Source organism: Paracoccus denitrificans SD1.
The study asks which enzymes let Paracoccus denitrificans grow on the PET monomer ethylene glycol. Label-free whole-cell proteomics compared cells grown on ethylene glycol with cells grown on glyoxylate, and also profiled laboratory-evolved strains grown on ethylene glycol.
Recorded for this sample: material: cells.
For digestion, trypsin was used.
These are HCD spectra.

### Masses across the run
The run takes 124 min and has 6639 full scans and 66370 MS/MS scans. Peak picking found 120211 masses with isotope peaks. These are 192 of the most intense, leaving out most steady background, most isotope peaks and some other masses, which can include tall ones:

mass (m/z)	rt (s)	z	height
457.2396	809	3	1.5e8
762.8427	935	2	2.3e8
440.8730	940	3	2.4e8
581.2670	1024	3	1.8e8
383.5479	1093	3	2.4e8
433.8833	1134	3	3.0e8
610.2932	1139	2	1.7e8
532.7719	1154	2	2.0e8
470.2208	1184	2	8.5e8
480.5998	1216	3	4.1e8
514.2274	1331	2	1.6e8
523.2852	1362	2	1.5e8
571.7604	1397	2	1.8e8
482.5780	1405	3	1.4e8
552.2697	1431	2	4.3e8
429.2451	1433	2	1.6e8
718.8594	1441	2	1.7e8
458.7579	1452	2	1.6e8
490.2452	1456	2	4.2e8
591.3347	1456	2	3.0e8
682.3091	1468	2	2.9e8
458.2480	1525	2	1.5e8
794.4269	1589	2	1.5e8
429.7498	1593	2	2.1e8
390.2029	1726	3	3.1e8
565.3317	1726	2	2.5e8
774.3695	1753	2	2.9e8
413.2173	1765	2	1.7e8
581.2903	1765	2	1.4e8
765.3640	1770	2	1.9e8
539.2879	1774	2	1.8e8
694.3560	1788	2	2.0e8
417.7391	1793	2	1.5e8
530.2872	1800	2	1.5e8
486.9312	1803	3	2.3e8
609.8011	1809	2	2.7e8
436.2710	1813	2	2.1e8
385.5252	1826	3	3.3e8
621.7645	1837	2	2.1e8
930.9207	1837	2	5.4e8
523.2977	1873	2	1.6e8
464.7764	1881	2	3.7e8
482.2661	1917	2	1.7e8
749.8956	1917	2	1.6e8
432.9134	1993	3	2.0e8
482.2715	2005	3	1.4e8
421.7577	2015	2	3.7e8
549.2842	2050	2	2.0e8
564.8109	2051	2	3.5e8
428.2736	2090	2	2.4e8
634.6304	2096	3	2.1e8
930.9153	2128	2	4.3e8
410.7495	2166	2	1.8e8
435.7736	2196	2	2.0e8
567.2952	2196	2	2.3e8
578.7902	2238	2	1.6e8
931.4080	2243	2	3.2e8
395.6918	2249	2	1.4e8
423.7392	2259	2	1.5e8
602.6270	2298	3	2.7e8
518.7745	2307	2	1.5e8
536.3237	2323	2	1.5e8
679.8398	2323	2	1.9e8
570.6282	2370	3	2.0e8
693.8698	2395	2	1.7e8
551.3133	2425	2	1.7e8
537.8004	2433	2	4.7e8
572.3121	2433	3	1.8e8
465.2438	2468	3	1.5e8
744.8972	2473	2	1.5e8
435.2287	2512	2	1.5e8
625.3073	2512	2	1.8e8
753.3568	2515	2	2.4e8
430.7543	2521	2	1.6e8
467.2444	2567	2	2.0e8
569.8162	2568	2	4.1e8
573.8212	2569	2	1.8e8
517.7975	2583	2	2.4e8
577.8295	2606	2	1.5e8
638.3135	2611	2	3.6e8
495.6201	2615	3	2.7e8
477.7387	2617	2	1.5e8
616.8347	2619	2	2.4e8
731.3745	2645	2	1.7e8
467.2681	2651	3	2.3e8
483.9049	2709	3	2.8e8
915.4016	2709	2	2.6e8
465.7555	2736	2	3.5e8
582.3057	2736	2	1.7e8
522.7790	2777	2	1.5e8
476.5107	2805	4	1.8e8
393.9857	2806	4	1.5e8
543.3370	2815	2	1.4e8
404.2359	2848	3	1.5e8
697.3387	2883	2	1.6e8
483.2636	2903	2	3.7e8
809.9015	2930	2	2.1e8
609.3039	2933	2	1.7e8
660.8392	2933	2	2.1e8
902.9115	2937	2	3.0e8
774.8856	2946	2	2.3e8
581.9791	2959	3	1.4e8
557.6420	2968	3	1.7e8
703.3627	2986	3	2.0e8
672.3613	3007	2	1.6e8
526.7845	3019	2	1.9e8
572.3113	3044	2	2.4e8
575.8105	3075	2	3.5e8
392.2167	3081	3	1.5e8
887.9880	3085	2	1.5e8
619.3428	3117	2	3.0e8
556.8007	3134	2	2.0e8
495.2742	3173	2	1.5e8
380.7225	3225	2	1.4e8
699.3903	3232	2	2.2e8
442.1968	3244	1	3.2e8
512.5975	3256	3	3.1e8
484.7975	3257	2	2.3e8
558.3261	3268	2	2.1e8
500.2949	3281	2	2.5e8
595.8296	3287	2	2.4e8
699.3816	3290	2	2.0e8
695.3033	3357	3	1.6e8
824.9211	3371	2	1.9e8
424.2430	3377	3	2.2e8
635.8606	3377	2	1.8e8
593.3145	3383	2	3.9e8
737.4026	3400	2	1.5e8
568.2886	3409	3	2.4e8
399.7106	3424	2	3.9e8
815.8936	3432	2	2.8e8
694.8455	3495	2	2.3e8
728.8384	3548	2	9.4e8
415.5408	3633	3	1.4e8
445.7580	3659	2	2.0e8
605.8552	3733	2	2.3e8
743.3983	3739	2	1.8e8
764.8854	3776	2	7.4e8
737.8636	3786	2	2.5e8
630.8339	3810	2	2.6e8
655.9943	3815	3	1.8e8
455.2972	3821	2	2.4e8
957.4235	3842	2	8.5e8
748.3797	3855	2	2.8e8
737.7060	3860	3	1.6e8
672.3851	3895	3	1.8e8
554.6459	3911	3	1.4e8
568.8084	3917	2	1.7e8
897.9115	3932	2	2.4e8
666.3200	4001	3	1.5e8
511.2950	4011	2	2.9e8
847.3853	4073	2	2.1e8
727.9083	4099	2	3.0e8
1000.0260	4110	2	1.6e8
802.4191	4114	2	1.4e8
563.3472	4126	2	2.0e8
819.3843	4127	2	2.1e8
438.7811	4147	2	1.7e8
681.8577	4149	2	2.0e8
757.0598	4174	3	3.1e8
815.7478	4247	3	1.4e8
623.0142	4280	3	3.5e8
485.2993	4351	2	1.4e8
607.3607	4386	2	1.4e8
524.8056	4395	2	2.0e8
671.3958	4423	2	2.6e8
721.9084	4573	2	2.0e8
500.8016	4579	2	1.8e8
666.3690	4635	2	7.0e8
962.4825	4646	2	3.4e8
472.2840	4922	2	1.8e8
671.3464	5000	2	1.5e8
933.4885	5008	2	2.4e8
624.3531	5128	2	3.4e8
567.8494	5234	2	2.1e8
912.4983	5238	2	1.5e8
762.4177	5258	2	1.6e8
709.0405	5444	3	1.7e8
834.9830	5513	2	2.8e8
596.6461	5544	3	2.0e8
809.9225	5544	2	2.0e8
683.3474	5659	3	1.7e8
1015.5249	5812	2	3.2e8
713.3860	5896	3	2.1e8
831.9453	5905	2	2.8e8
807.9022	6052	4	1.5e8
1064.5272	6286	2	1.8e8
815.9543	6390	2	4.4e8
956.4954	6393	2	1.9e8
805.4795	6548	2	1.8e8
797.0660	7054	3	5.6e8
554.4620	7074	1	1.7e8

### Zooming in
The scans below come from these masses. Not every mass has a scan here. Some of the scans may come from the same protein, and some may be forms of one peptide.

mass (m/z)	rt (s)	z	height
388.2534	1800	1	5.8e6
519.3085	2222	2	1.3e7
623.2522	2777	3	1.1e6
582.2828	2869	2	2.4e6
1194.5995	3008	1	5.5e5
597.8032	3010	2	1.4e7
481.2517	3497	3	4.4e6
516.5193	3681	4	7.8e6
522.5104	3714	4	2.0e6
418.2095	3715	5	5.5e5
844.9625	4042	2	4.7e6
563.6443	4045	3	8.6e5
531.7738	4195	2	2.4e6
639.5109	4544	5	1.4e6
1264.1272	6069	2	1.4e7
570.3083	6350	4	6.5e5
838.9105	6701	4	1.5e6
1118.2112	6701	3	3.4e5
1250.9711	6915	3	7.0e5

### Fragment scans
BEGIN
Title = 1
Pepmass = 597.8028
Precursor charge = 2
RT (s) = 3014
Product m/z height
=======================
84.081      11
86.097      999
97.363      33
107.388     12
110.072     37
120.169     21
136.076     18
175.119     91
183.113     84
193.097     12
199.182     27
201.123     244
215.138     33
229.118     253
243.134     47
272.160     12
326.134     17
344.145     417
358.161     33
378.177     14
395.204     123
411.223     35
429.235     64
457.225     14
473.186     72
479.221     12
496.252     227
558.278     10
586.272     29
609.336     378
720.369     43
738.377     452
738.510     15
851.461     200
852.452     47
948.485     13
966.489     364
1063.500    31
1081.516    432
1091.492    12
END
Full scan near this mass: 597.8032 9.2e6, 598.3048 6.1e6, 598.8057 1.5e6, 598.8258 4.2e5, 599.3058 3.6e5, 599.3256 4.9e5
Peak identities: [(86.10, "immonium L/I"), (738.38, "y6"), (1081.52, "y9"), (344.15, "b3"), (609.34, "y5"), (966.49, "y8"), (229.12, "b2"), (201.12, "a2"), (496.25, "y4"), (851.46, "y7"), (395.20, "y3"), (175.12, "y1"), (473.19, "int DDLE"), (429.24, "a4"), (243.13, "int LE"), (720.37, "y6-H2O"), (358.16, "int DLE"), (215.14, "int LT"), (1063.50, "y9-H2O"), (586.27, "b5"), (136.08, "immonium Y"), (326.13, "b3-H2O"), (457.23, "b4"), (378.18, "y3-NH3"), (948.49, "y8-H2O"), (479.22, "y4-NH3"), (272.16, "int LTG"), (558.28, "a5")]
Best candidate: IDDLELTGYR, 99%

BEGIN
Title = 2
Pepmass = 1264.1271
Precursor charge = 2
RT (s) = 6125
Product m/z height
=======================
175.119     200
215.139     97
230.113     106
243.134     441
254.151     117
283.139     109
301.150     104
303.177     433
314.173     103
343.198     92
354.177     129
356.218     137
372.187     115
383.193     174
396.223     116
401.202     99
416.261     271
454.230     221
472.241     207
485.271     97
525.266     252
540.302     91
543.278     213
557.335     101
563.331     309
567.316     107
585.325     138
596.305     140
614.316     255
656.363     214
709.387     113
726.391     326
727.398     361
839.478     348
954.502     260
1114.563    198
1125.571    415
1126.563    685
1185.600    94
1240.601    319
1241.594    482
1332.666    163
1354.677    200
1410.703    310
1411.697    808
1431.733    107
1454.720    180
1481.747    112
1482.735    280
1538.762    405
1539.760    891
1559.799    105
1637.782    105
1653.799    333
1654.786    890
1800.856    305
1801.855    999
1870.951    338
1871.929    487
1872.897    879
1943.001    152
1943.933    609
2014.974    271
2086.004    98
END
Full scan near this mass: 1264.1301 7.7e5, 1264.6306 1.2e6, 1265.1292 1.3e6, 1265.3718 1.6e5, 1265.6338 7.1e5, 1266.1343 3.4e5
Peak identities: none
Best candidate: unassigned

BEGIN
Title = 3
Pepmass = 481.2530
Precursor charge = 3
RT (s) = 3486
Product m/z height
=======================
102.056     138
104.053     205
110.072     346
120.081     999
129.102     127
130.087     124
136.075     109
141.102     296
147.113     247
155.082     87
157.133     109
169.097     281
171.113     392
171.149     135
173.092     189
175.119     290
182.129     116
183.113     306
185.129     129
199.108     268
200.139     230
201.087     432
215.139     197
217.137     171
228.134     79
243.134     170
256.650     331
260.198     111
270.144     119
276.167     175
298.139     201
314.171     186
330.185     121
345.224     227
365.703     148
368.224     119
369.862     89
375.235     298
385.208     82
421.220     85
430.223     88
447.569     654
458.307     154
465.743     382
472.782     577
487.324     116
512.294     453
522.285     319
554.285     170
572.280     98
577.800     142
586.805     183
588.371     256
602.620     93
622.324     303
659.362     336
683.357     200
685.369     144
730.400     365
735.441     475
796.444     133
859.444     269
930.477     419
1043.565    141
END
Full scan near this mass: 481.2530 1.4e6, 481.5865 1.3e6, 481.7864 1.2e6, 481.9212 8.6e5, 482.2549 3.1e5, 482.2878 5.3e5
Peak identities: [(120.08, "immonium F"), (447.57, "y12+++"), (512.29, "y4"), (201.09, "int AE"), (930.48, "y8"), (171.11, "a2"), (465.74, "y8++"), (730.40, "y6"), (110.07, "immonium H"), (659.36, "y5"), (256.65, "y4++"), (522.29, "y9++"), (622.32, "y11++"), (375.24, "y3"), (141.10, "int PA-CO"), (175.12, "y1"), (169.10, "int PA"), (859.44, "y7"), (199.11, "b2"), (298.14, "int PAE"), (215.14, "int EL-CO"), (173.09, "int AE-CO"), (314.17, "int AEL"), (586.81, "y10++"), (276.17, "y2"), (243.13, "int EL"), (365.70, "y6++"), (577.80, "y10-H2O++"), (1043.57, "y9"), (102.06, "immonium E"), (185.13, "int LA"), (330.19, "y5++"), (270.14, "b3"), (157.13, "int LA-CO"), (430.22, "y7++"), (421.22, "y7-H2O++"), (385.21, "int AELA")]
Best candidate: TPAELAEAFHVTR, 99%

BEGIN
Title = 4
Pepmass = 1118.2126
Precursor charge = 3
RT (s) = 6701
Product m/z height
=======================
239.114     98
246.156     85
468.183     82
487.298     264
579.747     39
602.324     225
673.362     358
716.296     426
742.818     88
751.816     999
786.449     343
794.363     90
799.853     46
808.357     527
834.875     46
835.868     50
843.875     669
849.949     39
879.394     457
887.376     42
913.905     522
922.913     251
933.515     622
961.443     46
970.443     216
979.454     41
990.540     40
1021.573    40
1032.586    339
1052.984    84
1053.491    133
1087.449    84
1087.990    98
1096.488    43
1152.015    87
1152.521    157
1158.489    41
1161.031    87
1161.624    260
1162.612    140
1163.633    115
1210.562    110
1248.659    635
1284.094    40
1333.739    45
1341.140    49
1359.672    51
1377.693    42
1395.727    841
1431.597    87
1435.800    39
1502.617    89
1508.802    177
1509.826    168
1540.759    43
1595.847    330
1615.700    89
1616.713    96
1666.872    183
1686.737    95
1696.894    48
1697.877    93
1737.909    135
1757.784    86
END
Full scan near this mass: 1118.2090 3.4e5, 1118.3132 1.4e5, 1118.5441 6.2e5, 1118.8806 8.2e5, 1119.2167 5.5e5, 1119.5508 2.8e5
Peak identities: [(751.82, "b15++"), (1395.73, "y12"), (843.88, "b17++"), (1248.66, "y11"), (933.52, "y8"), (808.36, "b16++"), (913.91, "b19-H2O++"), (879.39, "b18++"), (716.30, "b14++"), (673.36, "y6"), (786.45, "y7"), (1032.59, "y9"), (1595.85, "y14"), (487.30, "y4"), (1161.62, "y10"), (922.91, "b19++"), (602.32, "y5"), (970.44, "b20-H2O++"), (1666.87, "y15"), (1508.80, "y13"), (1152.52, "b23-NH3++"), (1737.91, "y16"), (1053.49, "b21++ M+1"), (1210.56, "b24++"), (239.11, "b2"), (1087.99, "b22-NH3++"), (1616.71, "b16 M+1"), (1686.74, "b17"), (1615.70, "b16"), (1502.62, "b15"), (742.82, "b15-H2O++"), (1431.60, "b14"), (1152.02, "b23-H2O++"), (1161.03, "b23++"), (1757.78, "b18"), (246.16, "y2"), (1052.98, "b21++"), (1087.45, "b10"), (468.18, "b4"), (834.88, "b17-H2O++"), (799.85, "b16-NH3++"), (887.38, "b8"), (979.45, "b20++"), (1158.49, "b11"), (1284.09, "b25++"), (579.75, "b11++")]
Best candidate: THDNPQGHAEASADALAASLFSEVFIADQLAR, 99%

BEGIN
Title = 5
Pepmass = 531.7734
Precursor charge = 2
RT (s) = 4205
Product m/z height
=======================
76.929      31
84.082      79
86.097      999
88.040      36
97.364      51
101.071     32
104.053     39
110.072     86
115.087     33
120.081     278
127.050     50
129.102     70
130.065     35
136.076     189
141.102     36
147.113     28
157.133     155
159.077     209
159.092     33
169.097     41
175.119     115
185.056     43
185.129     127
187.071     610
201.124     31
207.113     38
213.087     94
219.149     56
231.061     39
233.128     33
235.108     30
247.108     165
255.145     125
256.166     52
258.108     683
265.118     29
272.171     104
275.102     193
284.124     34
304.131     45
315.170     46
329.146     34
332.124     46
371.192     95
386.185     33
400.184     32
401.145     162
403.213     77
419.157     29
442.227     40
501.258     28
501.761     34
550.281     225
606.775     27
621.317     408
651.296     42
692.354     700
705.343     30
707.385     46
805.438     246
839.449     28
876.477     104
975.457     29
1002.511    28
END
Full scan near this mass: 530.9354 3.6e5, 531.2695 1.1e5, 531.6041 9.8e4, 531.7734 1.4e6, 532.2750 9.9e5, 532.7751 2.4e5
Peak identities: [(86.10, "immonium L/I"), (692.35, "y6"), (258.11, "b3"), (187.07, "b2"), (621.32, "y5"), (120.08, "immonium F"), (805.44, "y7"), (550.28, "y4"), (159.08, "a2"), (157.13, "int AL-CO"), (185.13, "int AL"), (255.15, "y2-NH3"), (175.12, "y1"), (876.48, "y8"), (272.17, "y2"), (371.19, "b4"), (403.21, "y3"), (256.17, "int AAL"), (442.23, "b5"), (104.05, "immonium M"), (88.04, "a1"), (386.19, "y3-NH3")]
Best candidate: DAALAAFMPR, 99%

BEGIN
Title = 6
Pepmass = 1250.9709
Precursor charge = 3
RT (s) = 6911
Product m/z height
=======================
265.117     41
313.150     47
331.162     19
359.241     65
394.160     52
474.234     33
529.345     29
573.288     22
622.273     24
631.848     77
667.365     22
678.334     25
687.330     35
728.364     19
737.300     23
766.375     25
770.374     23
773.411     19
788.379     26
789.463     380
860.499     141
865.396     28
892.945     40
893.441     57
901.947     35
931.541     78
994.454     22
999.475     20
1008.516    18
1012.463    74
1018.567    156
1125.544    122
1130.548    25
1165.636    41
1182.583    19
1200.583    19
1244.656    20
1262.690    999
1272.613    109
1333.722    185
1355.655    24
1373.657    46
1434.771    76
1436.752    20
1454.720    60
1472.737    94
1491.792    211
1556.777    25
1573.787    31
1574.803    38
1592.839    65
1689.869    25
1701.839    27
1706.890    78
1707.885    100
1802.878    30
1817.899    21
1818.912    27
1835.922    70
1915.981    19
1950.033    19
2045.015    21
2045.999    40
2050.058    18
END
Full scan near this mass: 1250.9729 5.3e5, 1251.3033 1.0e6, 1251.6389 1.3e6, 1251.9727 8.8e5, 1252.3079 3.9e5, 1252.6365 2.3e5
Peak identities: [(1262.69, "y12"), (789.46, "y7"), (1491.79, "y15"), (1333.72, "y13"), (1018.57, "y10"), (860.50, "y8"), (1125.54, "b9"), (1272.61, "b10"), (1707.89, "y17 M+1"), (1472.74, "b12"), (1706.89, "y17"), (931.54, "y9"), (631.85, "y12++"), (1434.77, "y14"), (1012.46, "b8"), (1835.92, "y18"), (359.24, "y3"), (1592.84, "y16"), (1454.72, "b12-H2O"), (893.44, "b15-NH3++"), (394.16, "b3"), (313.15, "int TQT-H2O"), (1373.66, "b11"), (265.12, "b2"), (1165.64, "y11"), (892.95, "b15-H2O++"), (1574.80, "b13 M+1"), (901.95, "b15++"), (687.33, "b11++"), (474.23, "int PFSAA"), (1573.79, "b13"), (1802.88, "b15"), (529.35, "y5"), (865.40, "b7"), (1701.84, "b14"), (1818.91, "y18-NH3"), (1130.55, "b19++"), (678.33, "b11-H2O++"), (1689.87, "y17-NH3"), (622.27, "b5"), (1355.66, "b11-H2O"), (737.30, "b6"), (994.45, "b8-H2O"), (667.37, "y13++"), (1817.90, "y18-H2O"), (2045.02, "b17"), (1915.98, "b16"), (331.16, "int TQT"), (1200.58, "b21-H2O++"), (728.36, "b12-NH3++"), (2050.06, "y20")]
Best candidate: TYELDDKFLFTVTQTLENTGTAPFSAAPYGILAR, 99%

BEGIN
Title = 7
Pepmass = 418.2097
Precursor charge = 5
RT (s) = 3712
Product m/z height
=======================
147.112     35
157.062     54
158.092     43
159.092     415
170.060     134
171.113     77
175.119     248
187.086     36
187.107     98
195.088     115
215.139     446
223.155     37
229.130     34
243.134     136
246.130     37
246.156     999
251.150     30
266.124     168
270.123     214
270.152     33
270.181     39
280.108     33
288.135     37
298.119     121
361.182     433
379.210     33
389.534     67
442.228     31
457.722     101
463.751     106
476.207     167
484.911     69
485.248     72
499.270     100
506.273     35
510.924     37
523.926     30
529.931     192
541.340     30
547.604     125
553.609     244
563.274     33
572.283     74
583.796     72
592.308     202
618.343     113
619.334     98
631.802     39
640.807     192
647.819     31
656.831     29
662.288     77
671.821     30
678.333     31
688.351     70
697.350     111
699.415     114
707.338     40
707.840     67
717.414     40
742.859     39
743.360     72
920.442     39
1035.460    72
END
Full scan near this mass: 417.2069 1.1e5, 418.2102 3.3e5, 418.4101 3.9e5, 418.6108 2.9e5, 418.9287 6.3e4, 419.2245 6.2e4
Peak identities: [(246.16, "y2"), (215.14, "a2"), (361.18, "y3"), (159.09, "immonium W"), (175.12, "y1"), (553.61, "y14+++"), (640.81, "y10++"), (529.93, "y13+++"), (266.12, "int AGH"), (476.21, "y4"), (243.13, "b2"), (195.09, "int GH"), (697.35, "y11++"), (662.29, "y5"), (572.28, "y9++"), (688.35, "y11-H2O++"), (158.09, "y1-NH3"), (631.80, "y10-H2O++"), (510.92, "y12+++"), (223.16, "int HI-CO"), (229.13, "y2-NH3"), (563.27, "y9-H2O++"), (379.21, "int AGHI"), (251.15, "int HI")]
Best candidate: LEWAGHIHIRPDWDDAR, 99%

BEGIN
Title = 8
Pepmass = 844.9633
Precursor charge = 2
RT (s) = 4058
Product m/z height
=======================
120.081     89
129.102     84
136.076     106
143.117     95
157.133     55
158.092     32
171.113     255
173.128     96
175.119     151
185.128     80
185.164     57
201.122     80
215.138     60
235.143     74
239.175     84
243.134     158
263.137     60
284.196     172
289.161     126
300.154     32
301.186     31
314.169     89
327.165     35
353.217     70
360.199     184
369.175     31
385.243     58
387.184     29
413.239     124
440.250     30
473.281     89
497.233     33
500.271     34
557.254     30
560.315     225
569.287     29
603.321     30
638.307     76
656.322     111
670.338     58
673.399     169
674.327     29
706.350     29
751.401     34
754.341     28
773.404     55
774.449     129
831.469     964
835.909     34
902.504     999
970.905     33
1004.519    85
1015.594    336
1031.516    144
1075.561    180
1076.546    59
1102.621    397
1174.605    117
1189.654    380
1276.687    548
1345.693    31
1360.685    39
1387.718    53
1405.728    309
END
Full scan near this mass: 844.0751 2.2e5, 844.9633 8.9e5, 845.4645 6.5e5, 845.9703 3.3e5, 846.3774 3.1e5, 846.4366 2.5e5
Peak identities: [(902.50, "y10"), (831.47, "y9"), (1276.69, "y14"), (1102.62, "y12"), (1189.65, "y13"), (1015.59, "y11"), (1405.73, "y15"), (171.11, "b2"), (560.32, "y6"), (360.20, "y4"), (284.20, "b3"), (673.40, "y7"), (243.13, "int IE"), (175.12, "y1"), (774.45, "y8"), (289.16, "y3"), (413.24, "b4"), (656.32, "b7-H2O"), (173.13, "int SL-CO"), (143.12, "a2"), (473.28, "y5"), (314.17, "int AIE"), (201.12, "int SL"), (185.13, "int AI"), (215.14, "int TI"), (385.24, "a4"), (157.13, "int AI-CO"), (1387.72, "y15-H2O"), (500.27, "b5"), (751.40, "y16-NH3++"), (158.09, "y1-NH3"), (569.29, "b6-H2O")]
Best candidate: VAIESSSLAGTISLAGGR, 99%

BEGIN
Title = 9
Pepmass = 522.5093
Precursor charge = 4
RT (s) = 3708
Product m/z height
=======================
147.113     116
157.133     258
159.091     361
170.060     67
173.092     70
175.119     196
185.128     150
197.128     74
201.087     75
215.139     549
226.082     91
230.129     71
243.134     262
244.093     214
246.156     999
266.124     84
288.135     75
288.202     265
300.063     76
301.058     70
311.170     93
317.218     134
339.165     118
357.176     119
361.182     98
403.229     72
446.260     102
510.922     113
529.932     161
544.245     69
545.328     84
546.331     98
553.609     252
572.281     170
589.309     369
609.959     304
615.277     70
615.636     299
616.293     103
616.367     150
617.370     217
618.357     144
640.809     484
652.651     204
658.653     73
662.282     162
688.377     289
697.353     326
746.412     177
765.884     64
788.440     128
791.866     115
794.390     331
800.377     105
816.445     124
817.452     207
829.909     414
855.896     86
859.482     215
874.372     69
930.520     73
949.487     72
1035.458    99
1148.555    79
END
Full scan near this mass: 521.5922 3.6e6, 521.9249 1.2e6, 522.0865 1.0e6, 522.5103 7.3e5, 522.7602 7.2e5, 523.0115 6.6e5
The same neutral mass as scan 7, at another charge and at about the same time. Recurring here: that scan's y3, y5, y9++, y10++, y11++, y12+++, y13+++ and y14+++.
Peak identities: [(246.16, "y2"), (215.14, "a2"), (640.81, "y10++"), (829.91, "y14++"), (159.09, "immonium W"), (794.39, "y13++"), (697.35, "y11++"), (615.64, "y15+++"), (243.13, "b2"), (553.61, "y14+++"), (175.12, "y1"), (572.28, "y9++"), (662.28, "y5"), (529.93, "y13+++"), (510.92, "y12+++"), (361.18, "y3"), (266.12, "int AGH"), (658.65, "y16+++"), (874.37, "y7"), (765.88, "y12++")]
Best candidate: LEWAGHIHIRPDWDDAR, 99%
Likely also present: ALENDAMAEAVEGIK/3 at m/z 520.92, with y1 147.11, b2 185.13, y3 317.22, y4 446.26, y5 545.33, y6 616.37, y8 816.45

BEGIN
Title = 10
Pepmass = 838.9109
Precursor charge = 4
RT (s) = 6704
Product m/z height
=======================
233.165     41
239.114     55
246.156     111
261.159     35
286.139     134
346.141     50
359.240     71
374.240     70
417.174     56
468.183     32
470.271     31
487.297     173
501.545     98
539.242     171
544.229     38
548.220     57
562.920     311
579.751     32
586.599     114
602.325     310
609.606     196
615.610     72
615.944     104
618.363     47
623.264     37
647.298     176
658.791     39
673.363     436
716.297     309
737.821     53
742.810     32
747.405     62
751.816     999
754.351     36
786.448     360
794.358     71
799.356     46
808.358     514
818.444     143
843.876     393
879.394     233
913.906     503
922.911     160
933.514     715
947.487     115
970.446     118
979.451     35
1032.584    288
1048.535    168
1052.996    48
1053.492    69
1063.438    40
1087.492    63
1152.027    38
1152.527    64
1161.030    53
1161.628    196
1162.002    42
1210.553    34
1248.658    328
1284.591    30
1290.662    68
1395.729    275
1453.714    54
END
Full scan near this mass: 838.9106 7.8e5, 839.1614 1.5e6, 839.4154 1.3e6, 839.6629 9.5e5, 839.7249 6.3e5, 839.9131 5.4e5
Same neutral mass as scan 4, at another charge and at about the same time. Recurring here: that scan's y5, y6, y7, y8, y9, y10, y11 and y12.
Peak identities: [(751.82, "b15++"), (933.51, "y8"), (808.36, "b16++"), (913.91, "b19-H2O++"), (673.36, "y6"), (843.88, "b17++"), (786.45, "y7"), (1248.66, "y11"), (562.92, "b17+++"), (602.33, "y5"), (716.30, "b14++"), (1032.58, "y9"), (1395.73, "y12"), (879.39, "b18++"), (1161.63, "y10"), (487.30, "y4"), (539.24, "b16+++"), (922.91, "b19++"), (970.45, "b20-H2O++"), (586.60, "b18+++"), (246.16, "y2"), (615.94, "b19+++ M+1"), (501.55, "b15+++"), (615.61, "b19+++"), (359.24, "y3"), (1053.49, "b21++ M+1"), (1152.53, "b23-H2O++ M+1"), (1087.49, "b22-H2O++"), (239.11, "b2"), (1161.03, "b23++"), (1053.00, "b21++"), (799.36, "b16-H2O++"), (233.17, "int LF-CO"), (658.79, "b13++"), (544.23, "b10++"), (1152.03, "b23-H2O++"), (623.26, "b12++"), (979.45, "b20++"), (261.16, "int LF"), (1210.55, "b24++"), (468.18, "b4"), (579.75, "b11++"), (742.81, "b15-H2O++"), (470.27, "y4-NH3")]
Best candidate: THDNPQGHAEASADALAASLFSEVFIADQLAR, 99%
Likely also present: DAVMMVESEAYELTEAEMLGAVK/3 at m/z 839.39, with b3 286.14, y4 374.24, b5 548.22, y6 618.36, y7 747.41, y8 818.44, y9 947.49, y10 1048.54, b10 1063.44, y12 1290.66

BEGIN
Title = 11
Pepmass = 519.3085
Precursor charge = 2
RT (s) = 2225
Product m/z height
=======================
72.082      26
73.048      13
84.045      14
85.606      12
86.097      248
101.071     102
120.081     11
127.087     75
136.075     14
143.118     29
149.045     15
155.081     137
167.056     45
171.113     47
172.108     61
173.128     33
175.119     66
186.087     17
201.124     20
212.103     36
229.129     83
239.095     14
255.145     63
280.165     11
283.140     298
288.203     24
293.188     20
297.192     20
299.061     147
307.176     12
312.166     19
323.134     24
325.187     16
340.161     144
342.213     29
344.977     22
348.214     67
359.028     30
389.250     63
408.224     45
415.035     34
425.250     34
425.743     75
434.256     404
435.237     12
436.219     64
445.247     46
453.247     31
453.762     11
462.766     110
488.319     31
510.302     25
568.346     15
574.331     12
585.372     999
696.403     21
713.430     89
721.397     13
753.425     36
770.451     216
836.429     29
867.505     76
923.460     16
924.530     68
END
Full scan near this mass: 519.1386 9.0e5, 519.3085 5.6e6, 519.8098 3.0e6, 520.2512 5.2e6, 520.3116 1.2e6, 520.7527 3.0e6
Peak identities: [(585.37, "y5"), (434.26, "y8++"), (283.14, "int PGQ"), (86.10, "immonium L/I"), (770.45, "y7"), (340.16, "int GPGQ"), (155.08, "int GP"), (462.77, "y9++"), (101.07, "immonium Q"), (713.43, "y6"), (867.51, "y8"), (425.74, "y8-NH3++"), (127.09, "int GP-CO"), (924.53, "y9"), (348.21, "y6-H2O++"), (175.12, "y1"), (436.22, "b5-NH3"), (389.25, "y3"), (171.11, "b2"), (753.43, "y7-NH3"), (212.10, "int GPG"), (425.25, "y8-H2O++"), (173.13, "int VT-CO"), (453.25, "b5"), (488.32, "y4"), (143.12, "a2"), (72.08, "immonium V"), (510.30, "precursor-H2O++"), (288.20, "y2"), (696.40, "y6-NH3"), (297.19, "a4"), (293.19, "y5++"), (201.12, "int VT"), (186.09, "int GQ"), (325.19, "b4"), (568.35, "y5-NH3"), (84.05, "immonium Q-NH3"), (435.24, "b5-H2O"), (307.18, "b4-H2O"), (453.76, "y9-H2O++")]
Best candidate: LGPGQPVTLR, 99%

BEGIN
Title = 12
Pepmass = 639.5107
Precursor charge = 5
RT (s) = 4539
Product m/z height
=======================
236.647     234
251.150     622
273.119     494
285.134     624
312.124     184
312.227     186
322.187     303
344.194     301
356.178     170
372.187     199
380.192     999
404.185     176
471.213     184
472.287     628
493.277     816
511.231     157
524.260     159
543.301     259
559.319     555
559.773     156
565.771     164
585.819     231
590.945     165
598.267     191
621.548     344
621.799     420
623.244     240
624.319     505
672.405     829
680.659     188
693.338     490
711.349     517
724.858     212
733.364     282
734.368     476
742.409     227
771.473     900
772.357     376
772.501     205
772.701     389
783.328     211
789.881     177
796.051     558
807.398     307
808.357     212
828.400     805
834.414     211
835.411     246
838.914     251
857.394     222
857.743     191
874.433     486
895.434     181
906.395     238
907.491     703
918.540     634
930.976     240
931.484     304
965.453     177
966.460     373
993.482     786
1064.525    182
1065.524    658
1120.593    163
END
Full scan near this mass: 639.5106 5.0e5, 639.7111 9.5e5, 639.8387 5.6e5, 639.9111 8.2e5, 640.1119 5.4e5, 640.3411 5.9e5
Peak identities: none
Best candidate: none found

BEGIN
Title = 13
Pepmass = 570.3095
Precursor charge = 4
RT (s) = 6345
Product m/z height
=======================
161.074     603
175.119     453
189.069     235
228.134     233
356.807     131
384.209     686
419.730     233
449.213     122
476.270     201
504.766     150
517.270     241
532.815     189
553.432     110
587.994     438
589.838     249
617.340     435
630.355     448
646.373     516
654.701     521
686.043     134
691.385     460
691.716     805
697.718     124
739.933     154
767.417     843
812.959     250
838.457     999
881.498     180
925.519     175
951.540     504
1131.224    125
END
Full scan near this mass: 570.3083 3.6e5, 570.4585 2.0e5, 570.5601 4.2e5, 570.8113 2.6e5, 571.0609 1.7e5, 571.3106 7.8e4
Peak identities: [(838.46, "y7"), (767.42, "y6"), (384.21, "y6++"), (161.07, "a2"), (654.70, "y17+++"), (646.37, "y11++"), (951.54, "y8"), (175.12, "y1"), (630.36, "y5"), (587.99, "b16+++"), (812.96, "y14++"), (589.84, "y10++"), (517.27, "y4"), (189.07, "b2"), (228.13, "int LN"), (419.73, "y7++"), (476.27, "y8++"), (532.82, "y9++"), (881.50, "y15++")]
Best candidate: GMQISHFSVLNLLAHLNVER, 99%

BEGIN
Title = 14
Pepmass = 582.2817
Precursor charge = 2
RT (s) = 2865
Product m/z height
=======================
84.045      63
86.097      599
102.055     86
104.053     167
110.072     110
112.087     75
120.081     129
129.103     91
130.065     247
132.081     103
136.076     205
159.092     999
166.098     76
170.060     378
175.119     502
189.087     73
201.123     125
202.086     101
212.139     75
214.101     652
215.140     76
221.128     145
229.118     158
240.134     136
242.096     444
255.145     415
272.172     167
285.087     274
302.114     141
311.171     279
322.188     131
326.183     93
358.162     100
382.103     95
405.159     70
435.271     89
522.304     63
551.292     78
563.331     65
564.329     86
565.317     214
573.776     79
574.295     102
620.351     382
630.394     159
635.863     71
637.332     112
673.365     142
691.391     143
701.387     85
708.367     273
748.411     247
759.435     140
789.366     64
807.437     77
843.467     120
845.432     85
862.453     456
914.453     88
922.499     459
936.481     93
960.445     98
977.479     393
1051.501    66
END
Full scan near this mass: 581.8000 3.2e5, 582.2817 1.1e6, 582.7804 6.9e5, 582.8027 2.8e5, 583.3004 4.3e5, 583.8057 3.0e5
Peak identities: [(159.09, "immonium W"), (86.10, "immonium L/I"), (175.12, "y1"), (862.45, "y8"), (977.48, "y9"), (620.35, "y5"), (748.41, "y7"), (691.39, "y6"), (302.11, "b2"), (322.19, "y2"), (120.08, "immonium F"), (960.45, "y9-NH3"), (435.27, "y3"), (845.43, "y8-NH3"), (573.78, "precursor-NH3++"), (112.09, "immonium R-NH3"), (563.33, "y4"), (84.05, "immonium Q-NH3")]
Best candidate: WDNGAGQIFR, 99%

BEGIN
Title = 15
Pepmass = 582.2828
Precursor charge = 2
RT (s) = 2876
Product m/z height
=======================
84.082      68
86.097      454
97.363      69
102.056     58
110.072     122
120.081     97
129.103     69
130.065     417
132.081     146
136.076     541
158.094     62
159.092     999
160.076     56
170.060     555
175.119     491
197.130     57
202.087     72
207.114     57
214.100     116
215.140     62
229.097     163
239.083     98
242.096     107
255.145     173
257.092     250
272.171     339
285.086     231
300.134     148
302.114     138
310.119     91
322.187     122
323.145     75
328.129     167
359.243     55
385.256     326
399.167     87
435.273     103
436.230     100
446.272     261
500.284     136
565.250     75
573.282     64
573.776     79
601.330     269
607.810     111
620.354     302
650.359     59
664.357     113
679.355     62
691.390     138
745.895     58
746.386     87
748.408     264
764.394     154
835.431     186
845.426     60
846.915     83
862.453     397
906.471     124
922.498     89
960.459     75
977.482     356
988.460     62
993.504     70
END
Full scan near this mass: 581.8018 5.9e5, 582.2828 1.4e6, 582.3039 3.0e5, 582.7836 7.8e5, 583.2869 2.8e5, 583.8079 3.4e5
The same precursor as scan 14 and at about the same time. Shared peaks include scan 14's y1, y2, y3, y5, y6, y7, y8 and y9.
Peak identities: [(159.09, "immonium W"), (175.12, "y1"), (86.10, "immonium L/I"), (862.45, "y8"), (977.48, "y9"), (620.35, "y5"), (748.41, "y7"), (302.11, "b2"), (691.39, "y6"), (322.19, "y2"), (435.27, "y3"), (120.08, "immonium F"), (573.78, "precursor-NH3++"), (960.46, "y9-NH3"), (573.28, "precursor-H2O++"), (158.09, "y1-NH3"), (845.43, "y8-NH3")]
Best candidate: WDNGAGQIFR, 99%

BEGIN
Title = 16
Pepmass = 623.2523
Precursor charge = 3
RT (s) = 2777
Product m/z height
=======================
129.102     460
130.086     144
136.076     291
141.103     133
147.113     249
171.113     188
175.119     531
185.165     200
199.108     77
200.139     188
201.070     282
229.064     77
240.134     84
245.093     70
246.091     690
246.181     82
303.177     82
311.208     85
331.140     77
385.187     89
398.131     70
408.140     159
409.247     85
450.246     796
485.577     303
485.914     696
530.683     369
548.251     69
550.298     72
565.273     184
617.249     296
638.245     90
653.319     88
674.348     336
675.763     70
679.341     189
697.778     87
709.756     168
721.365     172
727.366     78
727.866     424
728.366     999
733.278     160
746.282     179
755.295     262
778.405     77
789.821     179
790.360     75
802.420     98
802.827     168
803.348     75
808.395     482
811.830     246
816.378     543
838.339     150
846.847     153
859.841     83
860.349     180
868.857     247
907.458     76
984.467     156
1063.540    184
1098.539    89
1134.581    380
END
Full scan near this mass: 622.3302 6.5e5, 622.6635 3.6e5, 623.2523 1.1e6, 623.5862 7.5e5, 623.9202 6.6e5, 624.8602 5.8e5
Peak identities: none
Best candidate: unknown

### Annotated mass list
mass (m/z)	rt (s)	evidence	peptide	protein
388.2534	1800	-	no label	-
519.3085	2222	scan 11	LGPGQPVTLR	yidC
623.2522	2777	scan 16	no label	-
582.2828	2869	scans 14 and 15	WDNGAGQIFR	yidC
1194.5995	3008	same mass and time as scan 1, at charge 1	IDDLELTGYR	yidC
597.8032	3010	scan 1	IDDLELTGYR	yidC
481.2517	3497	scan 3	TPAELAEAFHVTR	Transcriptional regulator, MarR family (A1B581)
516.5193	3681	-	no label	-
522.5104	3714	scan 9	LEWAGHIHIRPDWDDAR	Transcriptional regulator, MarR family (A1B581)
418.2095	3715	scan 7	LEWAGHIHIRPDWDDAR	Transcriptional regulator, MarR family (A1B581)
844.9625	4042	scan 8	VAIESSSLAGTISLAGGR	yidC
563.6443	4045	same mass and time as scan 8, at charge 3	VAIESSSLAGTISLAGGR	yidC
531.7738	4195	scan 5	DAALAAFMPR	Transcriptional regulator, MarR family (A1B581)
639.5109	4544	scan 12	no label	-
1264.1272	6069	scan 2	no label	-
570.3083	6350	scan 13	GMQISHFSVLNLLAHLNVER	Transcriptional regulator, MarR family (A1B581)
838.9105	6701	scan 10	THDNPQGHAEASADALAASLFSEVFIADQLAR	Transcriptional regulator, MarR family (A1B581)
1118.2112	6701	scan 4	THDNPQGHAEASADALAASLFSEVFIADQLAR	Transcriptional regulator, MarR family (A1B581)
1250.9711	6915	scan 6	TYELDDKFLFTVTQTLENTGTAPFSAAPYGILAR	yidC

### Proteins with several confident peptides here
- Scans 1, 6, 8, 11, 14 and 15: 5 peptides of Membrane protein insertase YidC (yidC, A1B0E4). These scans cover residues 83-110, 184-203 and 205-238 of its 635 residues.
- Scans 3, 4, 5, 7, 9, 10 and 13: 5 peptides of Transcriptional regulator, MarR family (Pden_2588, A1B581). These scans cover residues 5-36, 46-78, 88-104 and 119-128 of its 169 residues.